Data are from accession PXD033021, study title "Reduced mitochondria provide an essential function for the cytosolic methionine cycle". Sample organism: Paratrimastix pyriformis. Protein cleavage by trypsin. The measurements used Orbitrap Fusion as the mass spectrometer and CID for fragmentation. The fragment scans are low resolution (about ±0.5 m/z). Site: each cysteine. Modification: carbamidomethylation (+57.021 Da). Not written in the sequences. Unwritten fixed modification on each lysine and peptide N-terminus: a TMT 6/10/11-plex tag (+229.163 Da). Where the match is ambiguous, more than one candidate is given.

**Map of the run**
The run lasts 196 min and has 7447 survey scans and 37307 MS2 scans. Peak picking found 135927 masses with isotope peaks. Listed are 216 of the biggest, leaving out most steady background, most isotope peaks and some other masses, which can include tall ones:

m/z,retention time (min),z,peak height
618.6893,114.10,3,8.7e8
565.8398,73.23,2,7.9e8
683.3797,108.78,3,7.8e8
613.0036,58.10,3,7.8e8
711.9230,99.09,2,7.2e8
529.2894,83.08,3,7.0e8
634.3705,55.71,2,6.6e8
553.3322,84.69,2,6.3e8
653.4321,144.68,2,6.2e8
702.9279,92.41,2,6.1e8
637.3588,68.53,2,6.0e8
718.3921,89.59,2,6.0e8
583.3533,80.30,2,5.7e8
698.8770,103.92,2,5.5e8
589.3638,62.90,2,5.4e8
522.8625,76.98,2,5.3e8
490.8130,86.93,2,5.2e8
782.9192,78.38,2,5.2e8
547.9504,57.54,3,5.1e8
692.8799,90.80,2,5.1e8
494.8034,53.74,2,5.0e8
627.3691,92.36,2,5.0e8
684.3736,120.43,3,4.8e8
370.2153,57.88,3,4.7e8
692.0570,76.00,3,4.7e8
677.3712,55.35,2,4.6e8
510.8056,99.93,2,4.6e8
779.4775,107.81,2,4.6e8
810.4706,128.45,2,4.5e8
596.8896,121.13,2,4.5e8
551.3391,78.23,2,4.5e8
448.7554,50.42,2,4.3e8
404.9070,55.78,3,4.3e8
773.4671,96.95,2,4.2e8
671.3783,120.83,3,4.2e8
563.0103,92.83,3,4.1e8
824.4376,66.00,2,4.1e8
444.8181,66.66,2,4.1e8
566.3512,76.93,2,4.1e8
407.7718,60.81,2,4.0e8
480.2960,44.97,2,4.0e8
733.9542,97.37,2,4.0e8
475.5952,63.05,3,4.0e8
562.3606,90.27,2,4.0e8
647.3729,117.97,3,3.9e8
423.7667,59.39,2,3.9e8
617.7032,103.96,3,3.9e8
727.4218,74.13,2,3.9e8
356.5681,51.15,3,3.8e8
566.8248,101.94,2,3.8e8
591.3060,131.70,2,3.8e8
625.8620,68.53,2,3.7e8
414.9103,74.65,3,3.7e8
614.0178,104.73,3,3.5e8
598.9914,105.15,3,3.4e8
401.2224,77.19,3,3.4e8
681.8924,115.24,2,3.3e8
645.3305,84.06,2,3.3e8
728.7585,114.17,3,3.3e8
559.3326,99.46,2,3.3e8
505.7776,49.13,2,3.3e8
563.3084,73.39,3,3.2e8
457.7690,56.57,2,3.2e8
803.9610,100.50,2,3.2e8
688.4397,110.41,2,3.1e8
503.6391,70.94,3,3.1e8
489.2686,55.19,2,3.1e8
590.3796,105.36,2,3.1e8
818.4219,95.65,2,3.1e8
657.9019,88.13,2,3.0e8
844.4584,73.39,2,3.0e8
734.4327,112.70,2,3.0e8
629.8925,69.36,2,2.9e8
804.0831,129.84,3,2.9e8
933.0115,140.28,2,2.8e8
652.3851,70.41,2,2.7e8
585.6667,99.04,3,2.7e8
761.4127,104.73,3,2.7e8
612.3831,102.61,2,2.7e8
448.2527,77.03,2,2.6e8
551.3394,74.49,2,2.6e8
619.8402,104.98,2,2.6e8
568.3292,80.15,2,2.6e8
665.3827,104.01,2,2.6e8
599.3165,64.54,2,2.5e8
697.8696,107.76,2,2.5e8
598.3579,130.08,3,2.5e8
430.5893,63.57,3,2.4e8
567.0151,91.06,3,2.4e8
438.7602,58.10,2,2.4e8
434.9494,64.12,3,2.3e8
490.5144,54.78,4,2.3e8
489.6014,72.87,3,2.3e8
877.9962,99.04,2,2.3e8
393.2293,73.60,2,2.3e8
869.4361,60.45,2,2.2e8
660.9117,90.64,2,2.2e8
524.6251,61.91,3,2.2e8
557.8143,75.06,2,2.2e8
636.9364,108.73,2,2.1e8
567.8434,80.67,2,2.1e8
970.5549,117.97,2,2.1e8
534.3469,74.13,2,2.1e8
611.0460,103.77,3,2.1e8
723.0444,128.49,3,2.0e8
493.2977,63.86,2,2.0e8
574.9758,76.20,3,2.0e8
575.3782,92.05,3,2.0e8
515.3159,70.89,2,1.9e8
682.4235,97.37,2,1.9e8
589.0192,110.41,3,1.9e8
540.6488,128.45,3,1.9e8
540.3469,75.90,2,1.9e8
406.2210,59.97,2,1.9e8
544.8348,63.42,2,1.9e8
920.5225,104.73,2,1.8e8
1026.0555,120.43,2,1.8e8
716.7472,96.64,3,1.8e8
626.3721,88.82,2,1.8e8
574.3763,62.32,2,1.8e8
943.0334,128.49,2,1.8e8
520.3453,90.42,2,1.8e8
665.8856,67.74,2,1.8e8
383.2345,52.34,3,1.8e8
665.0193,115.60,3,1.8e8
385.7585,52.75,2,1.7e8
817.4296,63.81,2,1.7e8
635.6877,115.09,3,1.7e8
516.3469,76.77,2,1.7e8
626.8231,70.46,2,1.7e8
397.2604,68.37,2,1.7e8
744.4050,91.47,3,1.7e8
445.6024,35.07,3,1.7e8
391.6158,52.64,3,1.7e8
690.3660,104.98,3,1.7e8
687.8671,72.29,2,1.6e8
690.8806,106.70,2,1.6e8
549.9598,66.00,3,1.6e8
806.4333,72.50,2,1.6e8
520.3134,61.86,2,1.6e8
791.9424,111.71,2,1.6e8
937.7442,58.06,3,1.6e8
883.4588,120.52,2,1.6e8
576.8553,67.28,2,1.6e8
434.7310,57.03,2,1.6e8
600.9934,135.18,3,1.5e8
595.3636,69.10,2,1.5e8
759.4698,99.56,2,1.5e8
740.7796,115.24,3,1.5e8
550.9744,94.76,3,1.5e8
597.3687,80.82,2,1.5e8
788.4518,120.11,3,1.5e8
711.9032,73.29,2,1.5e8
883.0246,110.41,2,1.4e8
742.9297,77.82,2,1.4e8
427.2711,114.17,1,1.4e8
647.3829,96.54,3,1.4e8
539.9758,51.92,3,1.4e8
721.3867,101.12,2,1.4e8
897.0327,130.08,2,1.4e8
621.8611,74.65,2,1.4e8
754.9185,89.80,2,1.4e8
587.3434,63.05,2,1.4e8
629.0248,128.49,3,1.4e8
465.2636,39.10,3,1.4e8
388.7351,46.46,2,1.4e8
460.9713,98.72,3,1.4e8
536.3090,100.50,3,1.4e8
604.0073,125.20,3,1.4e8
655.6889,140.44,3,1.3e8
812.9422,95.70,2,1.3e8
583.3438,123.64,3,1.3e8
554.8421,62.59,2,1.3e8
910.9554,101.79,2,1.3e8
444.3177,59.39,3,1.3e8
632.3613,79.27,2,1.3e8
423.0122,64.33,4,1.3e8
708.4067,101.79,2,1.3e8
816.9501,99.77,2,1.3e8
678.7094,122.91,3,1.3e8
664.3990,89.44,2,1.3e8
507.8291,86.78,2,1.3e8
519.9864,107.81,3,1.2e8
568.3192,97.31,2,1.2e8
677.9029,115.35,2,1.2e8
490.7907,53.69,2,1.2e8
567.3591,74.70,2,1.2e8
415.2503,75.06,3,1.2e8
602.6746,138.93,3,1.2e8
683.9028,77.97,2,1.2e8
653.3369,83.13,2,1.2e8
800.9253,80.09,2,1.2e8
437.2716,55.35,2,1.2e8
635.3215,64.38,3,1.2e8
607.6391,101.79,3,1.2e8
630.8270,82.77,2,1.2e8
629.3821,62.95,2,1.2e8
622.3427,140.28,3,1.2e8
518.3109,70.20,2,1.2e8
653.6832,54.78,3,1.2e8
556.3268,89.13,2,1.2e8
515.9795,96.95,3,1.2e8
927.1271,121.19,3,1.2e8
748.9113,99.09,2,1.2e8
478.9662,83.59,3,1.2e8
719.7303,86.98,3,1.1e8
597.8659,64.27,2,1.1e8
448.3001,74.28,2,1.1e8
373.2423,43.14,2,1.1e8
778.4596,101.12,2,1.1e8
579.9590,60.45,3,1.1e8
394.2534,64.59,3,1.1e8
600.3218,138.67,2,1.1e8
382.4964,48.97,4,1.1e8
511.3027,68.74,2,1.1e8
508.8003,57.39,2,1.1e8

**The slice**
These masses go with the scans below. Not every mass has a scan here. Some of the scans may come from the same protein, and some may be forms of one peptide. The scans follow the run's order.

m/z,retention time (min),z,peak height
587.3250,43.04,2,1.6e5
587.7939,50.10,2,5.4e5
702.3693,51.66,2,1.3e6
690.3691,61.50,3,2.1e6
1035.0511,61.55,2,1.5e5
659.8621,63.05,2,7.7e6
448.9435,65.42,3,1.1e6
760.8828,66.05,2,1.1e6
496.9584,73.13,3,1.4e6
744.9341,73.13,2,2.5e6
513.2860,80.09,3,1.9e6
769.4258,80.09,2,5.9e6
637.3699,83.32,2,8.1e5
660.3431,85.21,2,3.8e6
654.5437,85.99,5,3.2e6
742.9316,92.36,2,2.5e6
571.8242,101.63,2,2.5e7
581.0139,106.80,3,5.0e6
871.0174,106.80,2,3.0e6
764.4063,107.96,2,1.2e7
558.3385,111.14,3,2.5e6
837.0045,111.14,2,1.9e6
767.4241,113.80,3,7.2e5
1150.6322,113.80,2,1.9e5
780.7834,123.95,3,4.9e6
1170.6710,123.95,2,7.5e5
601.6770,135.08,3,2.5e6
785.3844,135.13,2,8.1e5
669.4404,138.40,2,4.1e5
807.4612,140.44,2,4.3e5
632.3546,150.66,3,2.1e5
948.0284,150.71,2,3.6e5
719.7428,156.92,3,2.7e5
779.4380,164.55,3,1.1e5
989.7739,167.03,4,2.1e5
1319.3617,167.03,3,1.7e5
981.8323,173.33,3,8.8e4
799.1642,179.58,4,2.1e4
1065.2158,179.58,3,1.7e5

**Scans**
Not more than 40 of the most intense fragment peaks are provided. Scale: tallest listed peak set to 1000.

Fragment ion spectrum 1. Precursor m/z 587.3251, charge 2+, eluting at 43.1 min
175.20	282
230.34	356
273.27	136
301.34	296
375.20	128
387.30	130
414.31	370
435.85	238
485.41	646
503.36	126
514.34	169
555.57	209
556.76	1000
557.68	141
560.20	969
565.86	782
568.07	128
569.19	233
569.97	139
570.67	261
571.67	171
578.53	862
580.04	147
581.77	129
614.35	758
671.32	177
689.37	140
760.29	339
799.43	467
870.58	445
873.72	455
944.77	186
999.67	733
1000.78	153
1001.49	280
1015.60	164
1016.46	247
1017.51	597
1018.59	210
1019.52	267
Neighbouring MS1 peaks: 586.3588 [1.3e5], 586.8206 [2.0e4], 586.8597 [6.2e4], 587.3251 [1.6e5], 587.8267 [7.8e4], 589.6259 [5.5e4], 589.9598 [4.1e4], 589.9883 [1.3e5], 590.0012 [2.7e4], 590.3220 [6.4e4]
Marked peaks:
ion	m/z
y1 +R	175.20
y3 +AE	375.20
y4 +Q	503.36
y5 +G	560.20
y6 +E	689.37
y7 +A	760.29
y8 +L	873.72
b1 +A	301.34
b2 +L	414.31
b3 +A	485.41
b4 +E	614.35
b6 +GQ	799.43
b7 +A	870.58
b8 +E	999.67
a1	273.27
b5 or y6-H2O	671.32
p-H2O 2+	578.53
b8 iso1	1000.78
ID: ALAEGQAER [99%]
Source protein: Uncharacterized protein (PAPYR_10168, A0ABQ8U6M2)

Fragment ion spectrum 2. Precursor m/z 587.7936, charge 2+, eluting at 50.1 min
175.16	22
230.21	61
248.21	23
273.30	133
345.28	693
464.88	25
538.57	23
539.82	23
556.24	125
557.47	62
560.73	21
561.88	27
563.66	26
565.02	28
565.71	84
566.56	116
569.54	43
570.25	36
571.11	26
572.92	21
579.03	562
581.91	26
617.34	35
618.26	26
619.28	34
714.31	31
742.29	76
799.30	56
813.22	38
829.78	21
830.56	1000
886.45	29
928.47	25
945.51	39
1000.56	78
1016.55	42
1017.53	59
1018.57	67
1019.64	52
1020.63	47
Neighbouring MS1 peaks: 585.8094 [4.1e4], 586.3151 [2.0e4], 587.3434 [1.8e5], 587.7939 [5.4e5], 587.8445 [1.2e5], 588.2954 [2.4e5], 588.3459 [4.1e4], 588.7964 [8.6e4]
Marked peaks:
ion	m/z
y1 +R	175.16
y5	619.28
y7 +PN	830.56
b1 +D	345.28
b3 +PN	556.24
b4 +W	742.29
b5 +G	799.30
b6 +S	886.45
b7 +N	1000.56
p-H2O 2+	579.03
ID: DPNWGSNR [99%]
Source protein: Uncharacterized protein (PAPYR_8756, A0ABQ8U9X7)

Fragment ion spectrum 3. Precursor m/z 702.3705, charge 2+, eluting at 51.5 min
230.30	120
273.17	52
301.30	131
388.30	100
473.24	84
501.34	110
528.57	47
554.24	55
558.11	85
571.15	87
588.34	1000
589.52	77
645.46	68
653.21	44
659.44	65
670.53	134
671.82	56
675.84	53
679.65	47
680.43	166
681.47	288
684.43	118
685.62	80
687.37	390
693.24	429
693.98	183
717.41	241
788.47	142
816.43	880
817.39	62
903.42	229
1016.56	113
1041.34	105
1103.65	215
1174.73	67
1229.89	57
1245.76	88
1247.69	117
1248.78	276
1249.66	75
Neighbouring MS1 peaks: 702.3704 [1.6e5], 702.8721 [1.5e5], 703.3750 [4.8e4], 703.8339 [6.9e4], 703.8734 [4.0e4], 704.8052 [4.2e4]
Marked peaks:
ion	m/z
y5	588.34
y6 +E	717.41
y8 +GE	903.42
y9 +L	1016.56
y10 +S	1103.65
b1 +A	301.30
b2 +S	388.30
b3 +L	501.34
b5 +GE	687.37
b6 +E	816.43
a1	273.17
a5	659.44
a6	788.47
y4-H2O or a3	473.24
p-H2O 2+	693.24
y5 iso1	589.52
b6 iso1	817.39
ID: ASLGEEPQTSR [99%]
Source protein: Microfibrillar-associated protein 1 (PAPYR_4152, A0ABQ8UKL8)

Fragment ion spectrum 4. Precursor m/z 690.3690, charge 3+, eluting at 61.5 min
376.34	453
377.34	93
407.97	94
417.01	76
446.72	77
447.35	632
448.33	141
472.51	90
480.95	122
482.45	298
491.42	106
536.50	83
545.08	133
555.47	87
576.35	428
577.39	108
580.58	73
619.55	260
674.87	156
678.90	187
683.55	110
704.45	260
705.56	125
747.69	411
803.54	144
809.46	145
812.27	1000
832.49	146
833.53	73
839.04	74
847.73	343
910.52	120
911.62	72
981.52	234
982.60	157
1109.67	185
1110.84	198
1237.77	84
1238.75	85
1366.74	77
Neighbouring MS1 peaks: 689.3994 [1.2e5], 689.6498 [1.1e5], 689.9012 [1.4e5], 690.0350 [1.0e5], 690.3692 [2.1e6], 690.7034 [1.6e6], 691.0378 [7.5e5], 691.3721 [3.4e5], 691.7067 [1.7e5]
Marked peaks:
ion	m/z
y1 +K	376.34
y2 +A	447.35
y3 +E	576.35
y4 +Q	704.45
y5 +Q	832.49
y5 2+	417.01
y6 2+ +Q	480.95
y7 2+ +Q	545.08
y8 2+ +A	580.58
b5	809.46
b6 +T	910.52
b7 +A	981.52
b7 2+	491.42
b8 +Q	1109.67
b8 2+	555.47
b9 +Q	1237.77
b9 2+	619.55
b10 2+ +Q	683.55
b11 2+ +Q	747.69
b12 2+ +E	812.27
b13 2+ +A	847.73
b7-H2O 2+	482.45
y1 iso1	377.34
y2 iso1	448.33
y3 iso1	577.39
y4 iso1	705.56
y5 iso1	833.53
b6 iso1	911.62
b7 iso1	982.60
ID: YVTSETAQQQQEAK [99%]
Source protein: Pre-mRNA-splicing factor ISY1 (PAPYR_3572, A0ABQ8ULX5)

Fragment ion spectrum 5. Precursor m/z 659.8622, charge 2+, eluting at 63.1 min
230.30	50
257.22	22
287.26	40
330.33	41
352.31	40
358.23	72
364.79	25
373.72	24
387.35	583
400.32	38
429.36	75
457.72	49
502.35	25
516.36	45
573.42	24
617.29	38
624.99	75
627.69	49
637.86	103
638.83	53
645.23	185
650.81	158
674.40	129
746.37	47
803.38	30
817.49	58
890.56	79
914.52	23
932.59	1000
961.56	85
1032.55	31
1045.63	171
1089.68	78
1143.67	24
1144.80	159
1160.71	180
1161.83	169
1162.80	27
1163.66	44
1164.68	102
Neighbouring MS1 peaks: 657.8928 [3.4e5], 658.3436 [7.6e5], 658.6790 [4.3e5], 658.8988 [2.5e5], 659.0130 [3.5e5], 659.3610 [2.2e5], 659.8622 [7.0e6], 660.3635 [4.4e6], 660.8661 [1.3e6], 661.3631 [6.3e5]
Marked peaks:
ion	m/z
y3 +LVR	387.35
y4 +D	502.35
y5 +A	573.42
y6 +T	674.40
y7 +E	803.38
y8 +S	890.56
y9 +A	961.56
y10 +A	1032.55
b1 +G	287.26
b2 +A	358.23
b3 +A	429.36
b4 +S	516.36
b5 +E	645.23
b6 +T	746.37
b7 +A	817.49
b8 +D	932.59
b9 +L	1045.63
b10 +V	1144.80
y2-NH3	257.22
b8-H2O	914.52
a2	330.33
p-H2O 2+	650.81
ID: GAASETADLVR [99%]
Source protein: Uncharacterized protein (PAPYR_5092, A0ABQ8UII7)

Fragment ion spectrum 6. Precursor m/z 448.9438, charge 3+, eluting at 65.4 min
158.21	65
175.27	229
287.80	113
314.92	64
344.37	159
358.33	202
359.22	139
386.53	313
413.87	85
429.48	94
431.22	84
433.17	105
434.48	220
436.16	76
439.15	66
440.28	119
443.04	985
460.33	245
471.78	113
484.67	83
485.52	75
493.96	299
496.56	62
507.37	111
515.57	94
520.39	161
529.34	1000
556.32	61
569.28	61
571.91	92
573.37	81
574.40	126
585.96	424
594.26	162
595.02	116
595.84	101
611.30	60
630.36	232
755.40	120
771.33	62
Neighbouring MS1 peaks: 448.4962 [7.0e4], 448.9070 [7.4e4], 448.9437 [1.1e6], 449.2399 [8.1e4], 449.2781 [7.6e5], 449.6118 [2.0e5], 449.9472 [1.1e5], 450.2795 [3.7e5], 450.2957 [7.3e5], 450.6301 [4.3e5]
Marked peaks:
ion	m/z
y1 +R	175.27
y4 +TAI	460.33
y5 +L	573.37
y6 +G	630.36
b7 2+	493.96
b8 2+ +A	529.34
b9 2+ +I	585.96
y1-NH3	158.21
y5-NH3	556.32
b3-NH3	569.28
b6-H2O 2+	434.48
b8-H2O 2+	520.39
b4 2+ or a1	358.33
b5 2+ or b1	386.53
p-H2O 3+	443.04
ID: RLSEGLTAIR [99%]
Source protein: Copii-coated vesicle protein (PAPYR_4655, A0ABQ8UJE8)

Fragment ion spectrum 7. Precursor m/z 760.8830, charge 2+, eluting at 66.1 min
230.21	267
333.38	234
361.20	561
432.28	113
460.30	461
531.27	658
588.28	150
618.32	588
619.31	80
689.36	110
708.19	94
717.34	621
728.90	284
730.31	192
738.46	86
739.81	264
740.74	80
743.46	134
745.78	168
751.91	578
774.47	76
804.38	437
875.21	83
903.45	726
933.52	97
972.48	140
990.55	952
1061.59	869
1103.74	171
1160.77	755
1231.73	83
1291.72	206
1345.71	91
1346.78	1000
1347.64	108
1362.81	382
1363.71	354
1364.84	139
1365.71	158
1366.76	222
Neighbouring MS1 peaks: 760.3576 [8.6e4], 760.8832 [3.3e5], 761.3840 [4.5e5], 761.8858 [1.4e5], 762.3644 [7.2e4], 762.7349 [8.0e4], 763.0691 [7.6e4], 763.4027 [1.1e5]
Marked peaks:
ion	m/z
y5	618.32
y7 +GE	804.38
y8 +E	933.52
y9 +G	990.55
y10 +A	1061.59
y11 +V	1160.77
b1 +M	361.20
b2 +V	460.30
b4 +AG	588.28
b5 +E	717.34
b6 +G	774.47
b7 +E	903.45
b9 +SL	1103.74
b10 +Q	1231.73
b11 +D	1346.78
y6-NH3	730.31
a1	333.38
a2	432.28
a5	689.36
y4 or b3	531.27
b8-H2O or y9-H2O	972.48
p-H2O 2+	751.91
y5 iso1	619.31
b11 iso1	1347.64
ID: MVAGEGESLQDR [99%]
Source protein: Uncharacterized protein (PAPYR_5575, A0ABQ8UHA3)

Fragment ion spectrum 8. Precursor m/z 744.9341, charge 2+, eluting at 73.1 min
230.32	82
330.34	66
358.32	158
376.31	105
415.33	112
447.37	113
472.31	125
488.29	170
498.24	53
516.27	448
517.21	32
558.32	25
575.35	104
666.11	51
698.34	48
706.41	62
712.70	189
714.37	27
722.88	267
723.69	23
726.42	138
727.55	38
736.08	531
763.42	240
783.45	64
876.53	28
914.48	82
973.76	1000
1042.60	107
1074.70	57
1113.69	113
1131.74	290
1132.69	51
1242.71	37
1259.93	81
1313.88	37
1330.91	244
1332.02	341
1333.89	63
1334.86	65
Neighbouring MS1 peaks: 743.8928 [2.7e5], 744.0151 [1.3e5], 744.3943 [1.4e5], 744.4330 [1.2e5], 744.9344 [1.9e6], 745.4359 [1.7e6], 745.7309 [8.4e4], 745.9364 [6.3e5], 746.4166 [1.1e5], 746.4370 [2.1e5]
Marked peaks:
ion	m/z
y1 +K	376.31
y2 +A	447.37
y3 +Q	575.35
y4 +M	706.41
y5 +G	763.42
y6 +L	876.53
y7 +P	973.76
y8 +T	1074.70
y9 +G	1131.74
b1 +Q	358.32
b2 +G	415.33
b3 +T	516.27
b5 +PL	726.42
b6 +G	783.45
b7 +M	914.48
b8 +Q	1042.60
b9 +A	1113.69
y3-NH3	558.32
b3-H2O	498.24
a1	330.34
a3	488.29
a5	698.34
p-H2O 2+	736.08
b3 iso1	517.21
b5 iso1	727.55
y9 iso1	1132.69
ID: QGTPLGMQAK [99%]
Source protein: Adenylate kinase 2 (PAPYR_5183, A0ABQ8UI60)

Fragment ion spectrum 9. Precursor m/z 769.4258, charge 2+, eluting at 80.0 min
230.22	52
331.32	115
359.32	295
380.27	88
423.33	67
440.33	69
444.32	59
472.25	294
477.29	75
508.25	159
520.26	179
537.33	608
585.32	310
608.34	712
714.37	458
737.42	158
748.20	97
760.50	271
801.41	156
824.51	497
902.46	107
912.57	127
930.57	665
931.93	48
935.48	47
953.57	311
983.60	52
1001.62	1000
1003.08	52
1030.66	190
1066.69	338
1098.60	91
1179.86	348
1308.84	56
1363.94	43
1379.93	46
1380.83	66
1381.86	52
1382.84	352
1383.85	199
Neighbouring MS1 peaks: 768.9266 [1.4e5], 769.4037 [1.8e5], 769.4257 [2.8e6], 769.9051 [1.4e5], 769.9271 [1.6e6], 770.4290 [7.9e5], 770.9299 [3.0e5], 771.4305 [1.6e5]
Marked peaks:
ion	m/z
y4	440.33
y5 +P	537.33
y6 +A	608.34
y7 +E	737.42
y8 +S	824.51
y9 +E	953.57
y9 2+	477.29
y10 +L	1066.69
y11 +L	1179.86
b1 +E	359.32
b2 +L	472.25
b3 +L	585.32
b4 +E	714.37
b5 +S	801.41
b6 +E	930.57
b7 +A	1001.62
b8 +P	1098.60
b11 +PPA	1363.94
y4-NH3	423.33
y5-NH3	520.26
y9-H2O	935.48
b6-H2O	912.57
b7-H2O	983.60
a1	331.32
a2	444.32
a6	902.46
p-H2O 2+	760.50
ID: ELLESEAPPPAR [99%]
Source protein: Pre-mRNA-splicing factor ISY1 (PAPYR_3572, A0ABQ8ULX5)

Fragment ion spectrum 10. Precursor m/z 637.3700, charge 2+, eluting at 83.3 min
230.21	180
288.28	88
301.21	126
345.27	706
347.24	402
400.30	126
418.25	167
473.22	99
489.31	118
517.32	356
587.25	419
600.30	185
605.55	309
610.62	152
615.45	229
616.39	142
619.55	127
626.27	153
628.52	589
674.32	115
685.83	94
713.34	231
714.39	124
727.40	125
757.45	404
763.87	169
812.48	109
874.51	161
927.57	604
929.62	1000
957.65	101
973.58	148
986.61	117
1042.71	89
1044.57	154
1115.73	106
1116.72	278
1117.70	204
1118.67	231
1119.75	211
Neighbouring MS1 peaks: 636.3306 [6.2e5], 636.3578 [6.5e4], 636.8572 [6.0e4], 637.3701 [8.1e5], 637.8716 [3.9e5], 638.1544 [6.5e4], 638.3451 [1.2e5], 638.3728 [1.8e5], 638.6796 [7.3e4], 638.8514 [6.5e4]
Marked peaks:
ion	m/z
y3 +LGR	345.27
y7	757.45
y9 +TV	957.65
b2 +ST	418.25
b3 +V	517.32
b5 +PL	727.40
b7 +SD	929.62
b8 +L	1042.71
b2-H2O	400.30
a3	489.31
p-H2O 2+	628.52
ID: STVPLSDLGR [99%]
Source protein: Histidine phosphatase family protein (PAPYR_4111, A0ABQ8UPT9)

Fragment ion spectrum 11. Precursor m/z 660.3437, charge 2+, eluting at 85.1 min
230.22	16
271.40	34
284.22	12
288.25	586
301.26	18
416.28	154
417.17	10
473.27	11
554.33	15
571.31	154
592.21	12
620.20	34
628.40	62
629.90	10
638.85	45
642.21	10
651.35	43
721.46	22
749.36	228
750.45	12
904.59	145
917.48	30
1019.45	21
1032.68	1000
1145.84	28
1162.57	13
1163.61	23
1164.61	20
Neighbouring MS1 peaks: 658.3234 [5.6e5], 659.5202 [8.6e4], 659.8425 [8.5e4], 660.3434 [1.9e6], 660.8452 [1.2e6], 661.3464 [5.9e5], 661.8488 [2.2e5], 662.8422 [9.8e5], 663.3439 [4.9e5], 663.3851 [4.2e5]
Marked peaks:
ion	m/z
y2 +LR	288.25
y5 +PAD	571.31
y8 +GFE	904.59
y9 +D	1019.45
b1 +A	301.26
b2 +D	416.28
b3 +G	473.27
b5 +FE	749.36
b7 +PA	917.48
b8 +D	1032.68
y5-NH3	554.33
a5	721.46
p-H2O 2+	651.35
b2 iso1	417.17
b5 iso1	750.45
ID: ADGFEPADLR [99%]
Source protein: Glycyl-tRNA synthetase 1 (PAPYR_6673, A0ABQ8UH56)

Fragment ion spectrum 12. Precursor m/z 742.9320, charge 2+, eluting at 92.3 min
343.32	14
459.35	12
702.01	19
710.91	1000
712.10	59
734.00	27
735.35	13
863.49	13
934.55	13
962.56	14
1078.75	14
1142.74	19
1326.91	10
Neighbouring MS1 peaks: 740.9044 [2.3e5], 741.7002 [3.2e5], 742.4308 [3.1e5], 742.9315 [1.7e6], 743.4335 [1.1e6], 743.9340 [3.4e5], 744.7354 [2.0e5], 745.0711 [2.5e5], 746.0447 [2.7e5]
Marked peaks:
ion	m/z
b1 +L	343.32
b5	735.35
b6 +Q	863.49
b7 +V	962.56
a3	459.35
p-H2O 2+	734.00
ID: LSGTFQVM(ox)K [90%]
Source protein: Copii-coated vesicle protein (PAPYR_4655, A0ABQ8UJE8)

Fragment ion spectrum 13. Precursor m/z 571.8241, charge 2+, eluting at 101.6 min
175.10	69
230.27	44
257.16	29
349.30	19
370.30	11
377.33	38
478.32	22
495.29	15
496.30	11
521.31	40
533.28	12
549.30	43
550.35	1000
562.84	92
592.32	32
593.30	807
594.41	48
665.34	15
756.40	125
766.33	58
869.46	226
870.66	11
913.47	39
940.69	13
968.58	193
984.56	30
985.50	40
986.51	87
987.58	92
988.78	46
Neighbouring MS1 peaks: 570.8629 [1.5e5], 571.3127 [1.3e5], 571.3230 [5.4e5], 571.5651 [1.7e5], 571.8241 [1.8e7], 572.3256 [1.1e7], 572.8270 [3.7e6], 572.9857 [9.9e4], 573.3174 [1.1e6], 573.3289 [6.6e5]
Marked peaks:
ion	m/z
y1 +R	175.10
y4 +YLV	550.35
y5 +D	665.34
y6 +T	766.33
b1 +F	377.33
b2 +T	478.32
b3 +D	593.30
b4 +Y	756.40
b5 +L	869.46
b6 +V	968.58
y2-NH3	257.16
y3-NH3	370.30
y4-NH3	533.28
a1	349.30
p-H2O 2+	562.84
b3 iso1	594.41
ID: FTDYLVR [99%]
Source protein: Glycyl-tRNA synthetase 1 (PAPYR_6673, A0ABQ8UH56)

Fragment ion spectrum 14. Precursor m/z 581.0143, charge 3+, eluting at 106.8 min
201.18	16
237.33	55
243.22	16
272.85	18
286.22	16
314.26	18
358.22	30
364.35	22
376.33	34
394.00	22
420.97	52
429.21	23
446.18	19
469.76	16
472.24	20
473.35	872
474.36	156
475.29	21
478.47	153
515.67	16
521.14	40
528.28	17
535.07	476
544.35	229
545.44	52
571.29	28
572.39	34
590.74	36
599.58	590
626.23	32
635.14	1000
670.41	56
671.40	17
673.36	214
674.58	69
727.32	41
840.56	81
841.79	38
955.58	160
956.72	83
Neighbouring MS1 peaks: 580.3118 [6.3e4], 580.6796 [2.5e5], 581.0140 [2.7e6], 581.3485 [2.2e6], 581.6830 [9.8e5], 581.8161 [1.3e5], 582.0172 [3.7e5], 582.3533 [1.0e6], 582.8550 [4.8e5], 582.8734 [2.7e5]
Marked peaks:
ion	m/z
y1 +K	376.33
y2 +P	473.35
y2 2+	237.33
y3 +A	544.35
y4 +E	673.36
b4	571.29
b5 +V	670.41
b6 +G	727.32
b6 2+	364.35
b7 +L	840.56
b7 2+	420.97
b8 +D	955.58
b8 2+	478.47
b9 2+ +I	535.07
b10 2+ +E	599.58
b11 2+ +A	635.14
y1-H2O	358.22
a3	429.21
y2 iso1	474.36
y3 iso1	545.44
b5 iso1	671.40
b8 iso1	956.72
ID: AVGNVGLDIEAPK [99%]
Source protein: Pre-mRNA-splicing factor ISY1 (PAPYR_3572, A0ABQ8ULX5)

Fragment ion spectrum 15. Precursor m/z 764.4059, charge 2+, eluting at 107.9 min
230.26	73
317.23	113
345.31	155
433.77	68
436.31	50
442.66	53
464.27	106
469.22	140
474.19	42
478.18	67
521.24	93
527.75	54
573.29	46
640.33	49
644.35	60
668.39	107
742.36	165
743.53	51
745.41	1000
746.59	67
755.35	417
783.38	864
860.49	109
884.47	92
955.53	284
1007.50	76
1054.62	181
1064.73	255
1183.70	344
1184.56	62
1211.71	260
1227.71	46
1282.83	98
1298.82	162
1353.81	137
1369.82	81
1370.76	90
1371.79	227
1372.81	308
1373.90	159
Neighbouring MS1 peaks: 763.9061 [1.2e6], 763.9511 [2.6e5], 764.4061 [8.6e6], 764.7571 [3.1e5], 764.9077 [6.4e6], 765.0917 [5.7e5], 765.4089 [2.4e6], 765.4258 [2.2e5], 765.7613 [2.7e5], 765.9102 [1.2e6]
Marked peaks:
ion	m/z
y3 +VAR	345.31
y4 +E	474.19
y5 +V	573.29
y6 +A	644.35
y7 +T	745.41
y8 +D	860.49
y9 +F	1007.50
y10 +G	1064.73
y11 +F	1211.71
b1 +S	317.23
b2 +F	464.27
b3 +G	521.24
b4 +F	668.39
b5 +D	783.38
b6 +T	884.47
b7 +A	955.53
b8 +V	1054.62
b9 +E	1183.70
b10 +V	1282.83
b11 +A	1353.81
a2	436.31
a4	640.33
p-H2O 2+	755.35
y7 iso1	746.59
b9 iso1	1184.56
ID: SFGFDTAVEVAR [99%]
Source protein: Pyrophosphate:fructose 6-phosphate phosphotransferase (PAPYR_7759, A0ABQ8UHM6)

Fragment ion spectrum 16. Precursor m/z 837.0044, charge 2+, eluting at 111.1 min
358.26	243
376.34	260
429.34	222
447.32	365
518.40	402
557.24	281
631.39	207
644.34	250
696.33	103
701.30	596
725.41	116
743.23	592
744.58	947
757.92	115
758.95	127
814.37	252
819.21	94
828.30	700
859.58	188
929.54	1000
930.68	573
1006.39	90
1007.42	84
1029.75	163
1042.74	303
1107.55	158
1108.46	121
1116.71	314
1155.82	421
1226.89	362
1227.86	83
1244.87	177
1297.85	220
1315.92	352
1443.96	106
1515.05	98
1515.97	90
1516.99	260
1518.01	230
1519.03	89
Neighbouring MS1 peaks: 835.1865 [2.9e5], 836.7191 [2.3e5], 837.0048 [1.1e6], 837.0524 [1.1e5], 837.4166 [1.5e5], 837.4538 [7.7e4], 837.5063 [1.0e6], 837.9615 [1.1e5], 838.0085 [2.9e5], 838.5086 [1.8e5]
Marked peaks:
ion	m/z
y1 +K	376.34
y2 +A	447.32
y3 +A	518.40
y4 +L	631.39
y5 +L	744.58
y6 +D	859.58
y7 +A	930.68
y8 +V	1029.75
y9 +S	1116.71
y10 +Q	1244.87
y11 +A	1315.92
b1 +Q	358.26
b2 +A	429.34
b3 +Q	557.24
b4 +S	644.34
b5 +V	743.23
b6 +A	814.37
b7 +D	929.54
b8 +L	1042.74
b9 +L	1155.82
b10 +A	1226.89
b11 +A	1297.85
b5-H2O	725.41
p-H2O 2+	828.30
b10 iso1	1227.86
ID: QAQSVADLLAAK [99%]
Source protein: Histidine phosphatase family protein (PAPYR_4111, A0ABQ8UPT9)

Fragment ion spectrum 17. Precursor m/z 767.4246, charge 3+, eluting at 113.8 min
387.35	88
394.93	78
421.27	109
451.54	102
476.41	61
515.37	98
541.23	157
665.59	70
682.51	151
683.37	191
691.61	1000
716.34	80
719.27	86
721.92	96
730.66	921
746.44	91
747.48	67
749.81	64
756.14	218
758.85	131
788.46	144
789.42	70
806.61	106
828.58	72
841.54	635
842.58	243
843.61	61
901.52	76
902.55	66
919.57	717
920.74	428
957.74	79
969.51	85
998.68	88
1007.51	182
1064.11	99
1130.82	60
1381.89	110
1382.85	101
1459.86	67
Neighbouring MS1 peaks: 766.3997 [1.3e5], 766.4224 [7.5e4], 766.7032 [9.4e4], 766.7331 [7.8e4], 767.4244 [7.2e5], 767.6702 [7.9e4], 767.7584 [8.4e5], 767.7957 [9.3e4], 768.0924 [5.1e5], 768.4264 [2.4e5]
Marked peaks:
ion	m/z
y3 +VLR	387.35
y4 +Q	515.37
y7 +PTQ	841.54
y7 2+	421.27
y8 +Q	969.51
y12	1381.89
y12 2+	691.61
b6	806.61
b7 +L	919.57
b9 +PN	1130.82
b12 +SNQ	1459.86
b12 2+	730.66
b16 2+	957.74
y12-H2O 2+	682.51
b6-H2O	788.46
b7-H2O	901.52
y18 2+ or b17 2+	1007.51
b6-H2O iso1	789.42
y7 iso1	842.58
b7 iso1	920.74
y12 iso1	1382.85
ID: GLFTASLPNSNQPTQQVLR [99%]
Source protein: Uncharacterized protein (PAPYR_5575, A0ABQ8UHA3)

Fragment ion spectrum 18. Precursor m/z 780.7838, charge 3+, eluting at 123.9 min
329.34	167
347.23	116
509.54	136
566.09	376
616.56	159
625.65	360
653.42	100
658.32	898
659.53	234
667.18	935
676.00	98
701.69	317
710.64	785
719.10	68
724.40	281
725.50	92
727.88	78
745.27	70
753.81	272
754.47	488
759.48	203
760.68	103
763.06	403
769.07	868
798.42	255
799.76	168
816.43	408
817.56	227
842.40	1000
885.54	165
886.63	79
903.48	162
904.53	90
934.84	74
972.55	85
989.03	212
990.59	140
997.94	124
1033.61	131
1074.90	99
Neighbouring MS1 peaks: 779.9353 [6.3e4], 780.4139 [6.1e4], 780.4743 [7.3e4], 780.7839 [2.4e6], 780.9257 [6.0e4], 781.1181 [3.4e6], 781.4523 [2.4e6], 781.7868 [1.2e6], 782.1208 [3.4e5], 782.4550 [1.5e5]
Marked peaks:
ion	m/z
y3 +ATR	347.23
y6 +PTL	658.32
y7 +T	759.48
y8 +G	816.43
y9 +S	903.48
y10 +S	990.59
b1 +V	329.34
b6	724.40
b8 +PL	934.84
b11 2+ +TLT	625.65
b12 2+ +T	676.00
b14 2+ +SS	763.06
b16 2+ +GT	842.40
y8-H2O	798.42
y10-H2O	972.55
b11-H2O 2+	616.56
b12-H2O 2+	667.18
b13-H2O 2+	710.64
b5 or y13 2+	653.42
b6 iso1	725.50
y8 iso1	817.56
y9 iso1	904.53
ID: VPAGVAPLTLTTSSGTPTLATR [99%]
Source protein: Uncharacterized protein (PAPYR_5575, A0ABQ8UHA3)

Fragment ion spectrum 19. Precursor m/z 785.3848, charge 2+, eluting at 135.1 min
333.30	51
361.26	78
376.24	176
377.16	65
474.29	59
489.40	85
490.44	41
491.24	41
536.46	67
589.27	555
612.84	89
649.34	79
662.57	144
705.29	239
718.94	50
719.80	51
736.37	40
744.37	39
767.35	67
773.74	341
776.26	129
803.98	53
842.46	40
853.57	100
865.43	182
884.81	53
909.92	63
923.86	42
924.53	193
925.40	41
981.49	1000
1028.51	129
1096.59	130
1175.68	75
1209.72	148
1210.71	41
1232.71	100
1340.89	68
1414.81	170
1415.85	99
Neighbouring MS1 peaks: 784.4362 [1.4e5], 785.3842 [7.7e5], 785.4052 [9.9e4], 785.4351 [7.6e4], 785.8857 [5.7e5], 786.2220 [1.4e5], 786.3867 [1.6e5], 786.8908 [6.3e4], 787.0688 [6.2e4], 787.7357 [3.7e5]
Marked peaks:
ion	m/z
y5	705.29
y7 +FE	981.49
y7 2+	491.24
y8 +D	1096.59
y9 +I	1209.72
b1 +M	361.26
b2 +I	474.29
b3 +D	589.27
b4 +F	736.37
b5 +E	865.43
b6 +Y	1028.51
b7 +F	1175.68
b8 +G	1232.71
a1	333.30
p-H2O 2+	776.26
y9 iso1	1210.71
ID: MIDFEYFGYR [99%]
Source protein: Pre-mRNA-splicing factor ISY1 (PAPYR_3572, A0ABQ8ULX5)

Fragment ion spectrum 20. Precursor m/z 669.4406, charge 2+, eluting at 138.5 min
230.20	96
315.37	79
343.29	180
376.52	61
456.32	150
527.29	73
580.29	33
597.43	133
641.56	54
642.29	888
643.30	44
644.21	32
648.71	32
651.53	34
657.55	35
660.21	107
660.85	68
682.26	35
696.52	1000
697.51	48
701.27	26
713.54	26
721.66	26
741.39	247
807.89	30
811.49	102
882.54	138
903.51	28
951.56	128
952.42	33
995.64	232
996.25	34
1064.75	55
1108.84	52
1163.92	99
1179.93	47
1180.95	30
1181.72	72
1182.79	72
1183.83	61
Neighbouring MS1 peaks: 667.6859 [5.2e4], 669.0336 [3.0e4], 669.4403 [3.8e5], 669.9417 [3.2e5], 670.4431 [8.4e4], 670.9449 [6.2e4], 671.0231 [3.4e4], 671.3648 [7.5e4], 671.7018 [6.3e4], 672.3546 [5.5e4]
Marked peaks:
ion	m/z
y5	597.43
y6 +V	696.52
y7 +D	811.49
y8 +A	882.54
y9 +L	995.64
b1 +L	343.29
b2 +L	456.32
b3 +A	527.29
b4 +D	642.29
b5 +V	741.39
b7 +PI	951.56
b8 +L	1064.75
b9 +V	1163.92
y5-NH3	580.29
a1	315.37
a5	713.54
p-H2O 2+	660.21
b4 iso1	643.30
y6 iso1	697.51
b7 iso1	952.42
ID: LLADVPILVR [99%]
Source protein: Ubiquitin thioesterase OTU1 (PAPYR_6932, A0ABQ8UE52)

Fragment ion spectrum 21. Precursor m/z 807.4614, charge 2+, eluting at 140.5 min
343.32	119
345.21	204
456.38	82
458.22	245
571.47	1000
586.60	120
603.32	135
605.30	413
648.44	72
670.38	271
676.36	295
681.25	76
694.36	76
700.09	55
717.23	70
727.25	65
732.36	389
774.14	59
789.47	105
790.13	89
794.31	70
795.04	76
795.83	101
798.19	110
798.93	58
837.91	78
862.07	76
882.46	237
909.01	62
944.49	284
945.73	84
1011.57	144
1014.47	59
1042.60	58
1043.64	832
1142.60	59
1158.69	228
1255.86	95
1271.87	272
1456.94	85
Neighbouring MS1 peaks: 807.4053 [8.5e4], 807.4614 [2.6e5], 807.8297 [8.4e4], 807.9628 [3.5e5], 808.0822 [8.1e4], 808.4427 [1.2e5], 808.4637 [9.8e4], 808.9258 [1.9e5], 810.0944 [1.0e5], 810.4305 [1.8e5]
Marked peaks:
ion	m/z
y5	603.32
y6 +E	732.36
y8 +PD	944.49
y9 +V	1043.64
y10 +D	1158.69
y11 +L	1271.87
b1 +L	343.32
b2 +L	456.38
b3 +D	571.47
b4 +V	670.38
b6 +PD	882.46
b7 +E	1011.57
b8 +M	1142.60
b9 +L	1255.86
ID: LLDVPDEMLIAR [99%]
Source protein: Adenylate kinase 2 (PAPYR_5183, A0ABQ8UI60)

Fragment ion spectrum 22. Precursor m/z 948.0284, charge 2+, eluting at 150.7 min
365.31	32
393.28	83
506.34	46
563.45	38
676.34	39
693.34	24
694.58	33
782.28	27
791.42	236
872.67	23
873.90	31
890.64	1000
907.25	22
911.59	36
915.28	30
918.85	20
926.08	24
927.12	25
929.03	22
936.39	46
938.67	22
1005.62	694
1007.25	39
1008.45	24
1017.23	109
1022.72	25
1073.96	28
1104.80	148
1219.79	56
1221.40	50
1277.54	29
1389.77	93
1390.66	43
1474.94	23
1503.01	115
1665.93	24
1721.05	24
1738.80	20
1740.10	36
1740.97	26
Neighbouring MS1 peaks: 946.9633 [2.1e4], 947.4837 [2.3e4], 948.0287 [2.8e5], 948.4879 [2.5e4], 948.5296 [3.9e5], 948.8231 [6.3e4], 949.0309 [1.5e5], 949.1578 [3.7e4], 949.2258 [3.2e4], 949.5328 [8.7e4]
Marked peaks:
ion	m/z
y9	1005.62
y10 +V	1104.80
y11 +D	1219.79
y13 +GL	1389.77
y14 +I	1503.01
b1 +Y	393.28
b2 +I	506.34
b3 +G	563.45
b5 +LD	791.42
b12	1474.94
b14 +FV	1721.05
a1	365.31
y8 or b6	890.64
y13 iso1	1390.66
ID: YIGLDVDPTSLAFVR [99%]
Source protein: Ubiquitin thioesterase OTU1 (PAPYR_6932, A0ABQ8UE52)

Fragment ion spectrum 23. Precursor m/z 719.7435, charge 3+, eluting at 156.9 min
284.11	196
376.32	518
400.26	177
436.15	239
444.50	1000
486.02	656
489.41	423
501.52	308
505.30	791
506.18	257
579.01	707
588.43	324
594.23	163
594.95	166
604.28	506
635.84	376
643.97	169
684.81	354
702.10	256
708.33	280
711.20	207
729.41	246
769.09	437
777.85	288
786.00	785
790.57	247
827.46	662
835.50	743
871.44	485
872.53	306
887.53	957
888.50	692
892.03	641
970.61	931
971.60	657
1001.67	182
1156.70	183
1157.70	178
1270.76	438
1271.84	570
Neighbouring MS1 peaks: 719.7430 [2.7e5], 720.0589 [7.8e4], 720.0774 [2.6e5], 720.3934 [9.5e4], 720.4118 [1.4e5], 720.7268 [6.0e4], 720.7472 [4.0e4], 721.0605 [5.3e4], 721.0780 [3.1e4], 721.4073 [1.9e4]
Marked peaks:
ion	m/z
y1 +K	376.32
y2 +E	505.30
y3 +V	604.28
y4 +W	790.57
y5 +P	887.53
y5 2+	444.50
y6 +N	1001.67
y6 2+	501.52
y7 2+ +W	594.23
y8 2+ +V	643.97
b6	871.44
b7 +V	970.61
b7 2+	486.02
b8 +W	1156.70
b8 2+	579.01
b9 +N	1270.76
b9 2+	635.84
b11 2+ +PW	777.85
y2 iso1	506.18
b6 iso1	872.53
y5 iso1	888.50
b7 iso1	971.60
ID: NISDLVVWNPWVEK [99%]
Source protein: glucose-6-phosphate 1-epimerase (PAPYR_7627, A0ABQ8UCI7)

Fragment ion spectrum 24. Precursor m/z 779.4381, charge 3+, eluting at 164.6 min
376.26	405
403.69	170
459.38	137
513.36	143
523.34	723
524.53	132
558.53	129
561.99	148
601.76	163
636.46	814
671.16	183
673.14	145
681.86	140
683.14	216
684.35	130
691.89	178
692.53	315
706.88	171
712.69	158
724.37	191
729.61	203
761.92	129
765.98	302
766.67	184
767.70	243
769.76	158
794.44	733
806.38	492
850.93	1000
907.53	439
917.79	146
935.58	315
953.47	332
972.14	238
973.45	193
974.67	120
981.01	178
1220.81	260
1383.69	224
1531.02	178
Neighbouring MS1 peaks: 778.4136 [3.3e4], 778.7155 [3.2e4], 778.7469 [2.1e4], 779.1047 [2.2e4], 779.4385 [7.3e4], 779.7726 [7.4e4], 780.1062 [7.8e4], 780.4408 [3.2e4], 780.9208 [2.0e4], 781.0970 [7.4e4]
Marked peaks:
ion	m/z
y1 +K	376.26
y2 +M(ox)	523.34
y3 +L	636.46
y5 +GI	806.38
y5 2+	403.69
y6 +F	953.47
b3 +LGI	513.36
b7	935.58
b10 +LGD	1220.81
b11 +Y	1383.69
b11 2+	692.53
b12 +F	1531.02
b12 2+	765.98
b13 2+ +G	794.44
b14 2+ +I	850.93
b15 2+ +L	907.53
b16 2+ +M(ox)	981.01
b10-H2O 2+	601.76
b16-H2O 2+	972.14
y2 iso1	524.53
ID: LGITGTYLGDYFGILM(ox)K [99%]
Source protein: Phosphatidylethanolamine N-methyltransferase (PAPYR_8872, A0ABQ8UDT8)

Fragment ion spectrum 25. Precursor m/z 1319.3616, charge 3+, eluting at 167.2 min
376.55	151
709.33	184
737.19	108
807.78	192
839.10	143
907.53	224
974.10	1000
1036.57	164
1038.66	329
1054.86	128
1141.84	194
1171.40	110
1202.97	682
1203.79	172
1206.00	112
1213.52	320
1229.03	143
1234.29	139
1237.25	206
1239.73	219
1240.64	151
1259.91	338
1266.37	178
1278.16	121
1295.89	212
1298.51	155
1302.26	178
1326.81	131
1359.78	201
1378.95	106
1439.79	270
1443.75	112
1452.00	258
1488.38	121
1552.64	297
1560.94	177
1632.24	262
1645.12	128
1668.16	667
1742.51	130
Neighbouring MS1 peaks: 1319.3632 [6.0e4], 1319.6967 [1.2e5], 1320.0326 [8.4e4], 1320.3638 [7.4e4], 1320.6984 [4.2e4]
Marked peaks:
ion	m/z
y1 +K	376.55
y7	1054.86
y9 +GQ	1239.73
y10 +S	1326.81
y11 +L	1439.79
y20 2+	1213.52
b12	1632.24
b15 2+ +SID	974.10
b19 2+	1202.97
b24 2+	1452.00
y7-H2O	1036.57
b23-H2O 2+	1378.95
y13 or b28 2+	1668.16
y9 iso1	1240.64
ID: FNRPTQAFPEITSIDQITDLLSGQTDTDFVK [90%]
Source protein: RNA ligase (PAPYR_6741, A0ABQ8UEM1)

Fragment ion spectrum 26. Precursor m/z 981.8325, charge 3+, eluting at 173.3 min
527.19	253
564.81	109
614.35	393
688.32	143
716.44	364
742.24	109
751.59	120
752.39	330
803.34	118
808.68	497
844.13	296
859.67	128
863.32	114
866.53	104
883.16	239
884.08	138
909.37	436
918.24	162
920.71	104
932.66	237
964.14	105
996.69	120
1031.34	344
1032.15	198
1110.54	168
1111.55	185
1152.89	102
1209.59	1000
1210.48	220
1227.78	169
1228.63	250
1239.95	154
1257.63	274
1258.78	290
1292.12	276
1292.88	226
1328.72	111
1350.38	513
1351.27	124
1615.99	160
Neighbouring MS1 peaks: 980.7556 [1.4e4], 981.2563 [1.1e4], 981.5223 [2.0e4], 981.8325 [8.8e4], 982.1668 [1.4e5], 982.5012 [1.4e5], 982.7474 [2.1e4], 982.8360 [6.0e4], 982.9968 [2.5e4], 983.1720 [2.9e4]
Marked peaks:
ion	m/z
y5	527.19
y10	1110.54
y11 +F	1257.63
y12 +A	1328.72
b4	614.35
b9 2+	564.81
b10 +V	1227.78
b12 2+ +FG	716.44
b13 2+ +A	752.39
b14 +I	1615.99
b14 2+	808.68
b15 2+ +A	844.13
b18 2+ +FNL	1031.34
b20 2+ +DQ	1152.89
b9-NH3	1111.55
b22-H2O 2+	1228.63
b21 2+ or b10-H2O	1209.59
ID: VNGNQSIEGVFGAIAFNLDQLGNHAE [90%]
Source protein: Adenylate kinase 2 (PAPYR_5183, A0ABQ8UI60)

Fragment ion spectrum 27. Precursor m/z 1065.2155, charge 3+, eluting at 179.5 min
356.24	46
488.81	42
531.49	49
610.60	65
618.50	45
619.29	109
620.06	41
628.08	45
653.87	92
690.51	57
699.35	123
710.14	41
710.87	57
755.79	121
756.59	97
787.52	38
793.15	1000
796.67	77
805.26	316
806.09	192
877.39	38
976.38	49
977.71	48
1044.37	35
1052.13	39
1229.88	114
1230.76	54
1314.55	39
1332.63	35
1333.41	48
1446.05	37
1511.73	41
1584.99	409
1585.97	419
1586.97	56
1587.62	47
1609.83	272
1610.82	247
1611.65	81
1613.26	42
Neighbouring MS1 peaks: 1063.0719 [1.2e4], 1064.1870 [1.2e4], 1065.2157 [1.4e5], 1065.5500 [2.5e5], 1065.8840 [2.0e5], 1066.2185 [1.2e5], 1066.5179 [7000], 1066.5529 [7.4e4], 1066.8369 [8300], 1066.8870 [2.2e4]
Marked peaks:
ion	m/z
y10	1229.88
y13 +PEE	1584.99
y13 2+	793.15
b3 +STL	531.49
b4 +S	618.50
b7 +SGD	877.39
b11 2+	699.35
b13 +LV	1609.83
b13 2+	805.26
b24 2+	1446.05
b13-H2O 2+	796.67
y10 iso1	1230.76
y13 iso1	1585.97
b13 iso1	1610.82
ID: STLSSGDVNFCLVPEEPFDLNLLLER [90%]
Source protein: Pyrophosphate:fructose 6-phosphate phosphotransferase (PAPYR_7759, A0ABQ8UHM6)

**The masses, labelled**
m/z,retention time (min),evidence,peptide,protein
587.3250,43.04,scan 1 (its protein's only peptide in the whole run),ALAEGQAER,Uncharacterized protein (A0ABQ8U6M2) (rests on one peptide)
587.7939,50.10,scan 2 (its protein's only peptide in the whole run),DPNWGSNR,Uncharacterized protein (A0ABQ8U9X7) (rests on one peptide)
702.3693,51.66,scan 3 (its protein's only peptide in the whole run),ASLGEEPQTSR,Microfibrillar-associated protein 1 (A0ABQ8UKL8) (rests on one peptide)
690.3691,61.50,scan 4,YVTSETAQQQQEAK,Pre-mRNA-splicing factor ISY1 (A0ABQ8ULX5)
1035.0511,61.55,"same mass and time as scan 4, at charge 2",YVTSETAQQQQEAK,Pre-mRNA-splicing factor ISY1 (A0ABQ8ULX5)
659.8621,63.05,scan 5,GAASETADLVR,Uncharacterized protein (A0ABQ8UII7)
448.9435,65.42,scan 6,RLSEGLTAIR,Copii-coated vesicle protein (A0ABQ8UJE8)
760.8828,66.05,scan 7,MVAGEGESLQDR,Uncharacterized protein (A0ABQ8UHA3)
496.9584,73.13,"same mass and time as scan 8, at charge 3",QGTPLGMQAK,Adenylate kinase 2 (A0ABQ8UI60)
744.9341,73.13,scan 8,QGTPLGMQAK,Adenylate kinase 2 (A0ABQ8UI60)
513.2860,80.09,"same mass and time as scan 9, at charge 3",ELLESEAPPPAR,Pre-mRNA-splicing factor ISY1 (A0ABQ8ULX5)
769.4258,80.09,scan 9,ELLESEAPPPAR,Pre-mRNA-splicing factor ISY1 (A0ABQ8ULX5)
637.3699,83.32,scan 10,STVPLSDLGR,Histidine phosphatase family protein (A0ABQ8UPT9)
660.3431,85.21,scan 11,ADGFEPADLR,Glycyl-tRNA synthetase 1 (A0ABQ8UH56)
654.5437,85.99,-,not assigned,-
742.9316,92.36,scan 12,LSGTFQVM(ox)K,Copii-coated vesicle protein (A0ABQ8UJE8)
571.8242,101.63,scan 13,FTDYLVR,Glycyl-tRNA synthetase 1 (A0ABQ8UH56)
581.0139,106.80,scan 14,AVGNVGLDIEAPK,Pre-mRNA-splicing factor ISY1 (A0ABQ8ULX5)
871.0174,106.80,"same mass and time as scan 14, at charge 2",AVGNVGLDIEAPK,Pre-mRNA-splicing factor ISY1 (A0ABQ8ULX5)
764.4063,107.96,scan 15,SFGFDTAVEVAR,Pyrophosphate:fructose 6-phosphate phosphotransferase (A0ABQ8UHM6)
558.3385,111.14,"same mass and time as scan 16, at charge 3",QAQSVADLLAAK,Histidine phosphatase family protein (A0ABQ8UPT9)
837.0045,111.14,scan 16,QAQSVADLLAAK,Histidine phosphatase family protein (A0ABQ8UPT9)
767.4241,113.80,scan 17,GLFTASLPNSNQPTQQVLR,Uncharacterized protein (A0ABQ8UHA3)
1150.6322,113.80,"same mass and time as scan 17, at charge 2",GLFTASLPNSNQPTQQVLR,Uncharacterized protein (A0ABQ8UHA3)
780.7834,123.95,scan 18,VPAGVAPLTLTTSSGTPTLATR,Uncharacterized protein (A0ABQ8UHA3)
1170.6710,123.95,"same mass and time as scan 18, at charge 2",VPAGVAPLTLTTSSGTPTLATR,Uncharacterized protein (A0ABQ8UHA3)
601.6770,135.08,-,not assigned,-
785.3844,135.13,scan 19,MIDFEYFGYR,Pre-mRNA-splicing factor ISY1 (A0ABQ8ULX5)
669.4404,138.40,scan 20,LLADVPILVR,Ubiquitin thioesterase OTU1 (A0ABQ8UE52)
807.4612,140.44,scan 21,LLDVPDEMLIAR,Adenylate kinase 2 (A0ABQ8UI60)
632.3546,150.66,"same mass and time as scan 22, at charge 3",YIGLDVDPTSLAFVR,Ubiquitin thioesterase OTU1 (A0ABQ8UE52)
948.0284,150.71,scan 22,YIGLDVDPTSLAFVR,Ubiquitin thioesterase OTU1 (A0ABQ8UE52)
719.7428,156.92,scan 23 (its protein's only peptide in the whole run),NISDLVVWNPWVEK,glucose-6-phosphate 1-epimerase (A0ABQ8UCI7) (rests on one peptide)
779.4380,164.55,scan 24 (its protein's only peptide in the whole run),LGITGTYLGDYFGILM(ox)K,Phosphatidylethanolamine N-methyltransferase (A0ABQ8UDT8) (rests on one peptide)
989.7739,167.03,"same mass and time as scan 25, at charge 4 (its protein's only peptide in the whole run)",FNRPTQAFPEITSIDQITDLLSGQTDTDFVK,RNA ligase (A0ABQ8UEM1) (rests on one peptide)
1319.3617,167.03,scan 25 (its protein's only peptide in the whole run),FNRPTQAFPEITSIDQITDLLSGQTDTDFVK,RNA ligase (A0ABQ8UEM1) (rests on one peptide)
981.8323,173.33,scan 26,VNGNQSIEGVFGAIAFNLDQLGNHAE,Adenylate kinase 2 (A0ABQ8UI60)
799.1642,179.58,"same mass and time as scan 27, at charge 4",STLSSGDVNFCLVPEEPFDLNLLLER,Pyrophosphate:fructose 6-phosphate phosphotransferase (A0ABQ8UHM6)
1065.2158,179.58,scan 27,STLSSGDVNFCLVPEEPFDLNLLLER,Pyrophosphate:fructose 6-phosphate phosphotransferase (A0ABQ8UHM6)

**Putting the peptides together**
- Scans 4, 9, 14 and 19: 4 peptides of Pre-mRNA-splicing factor ISY1 (PAPYR_3572, A0ABQ8ULX5). These scans cover residues 123-134, 143-152, 188-200 and 286-299 of its 306 residues.
- Scans 6 and 12: 2 peptides of Copii-coated vesicle protein (PAPYR_4655, A0ABQ8UJE8). These scans cover residues 41-49 and 131-140 of its 196 residues.
- Scans 7, 17 and 18: 3 peptides of Uncharacterized protein (PAPYR_5575, A0ABQ8UHA3). These scans cover residues 319-337, 403-424 and 704-715 of its 936 residues.
- Scans 8, 21 and 26: 3 peptides of Adenylate kinase 2 (PAPYR_5183, A0ABQ8UI60). These scans cover residues 132-143, 210-219 and 380-405 of its 405 residues.
- Scans 10 and 16: 2 peptides of Histidine phosphatase family protein (PAPYR_4111, A0ABQ8UPT9). These scans cover residues 36-45 and 47-58 of its 240 residues.
- Scans 11 and 13: 2 peptides of Glycyl-tRNA synthetase 1 (PAPYR_6673, A0ABQ8UH56). These scans cover residues 83-89 and 159-168 of its 184 residues.
- Scans 15 and 27: 2 peptides of Pyrophosphate:fructose 6-phosphate phosphotransferase (PAPYR_7759, A0ABQ8UHM6). These scans cover residues 282-293 and 327-352 of its 599 residues.
- Scans 20 and 22: 2 peptides of Ubiquitin thioesterase OTU1 (PAPYR_6932, A0ABQ8UE52). These scans cover residues 384-398 and 580-589 of its 777 residues.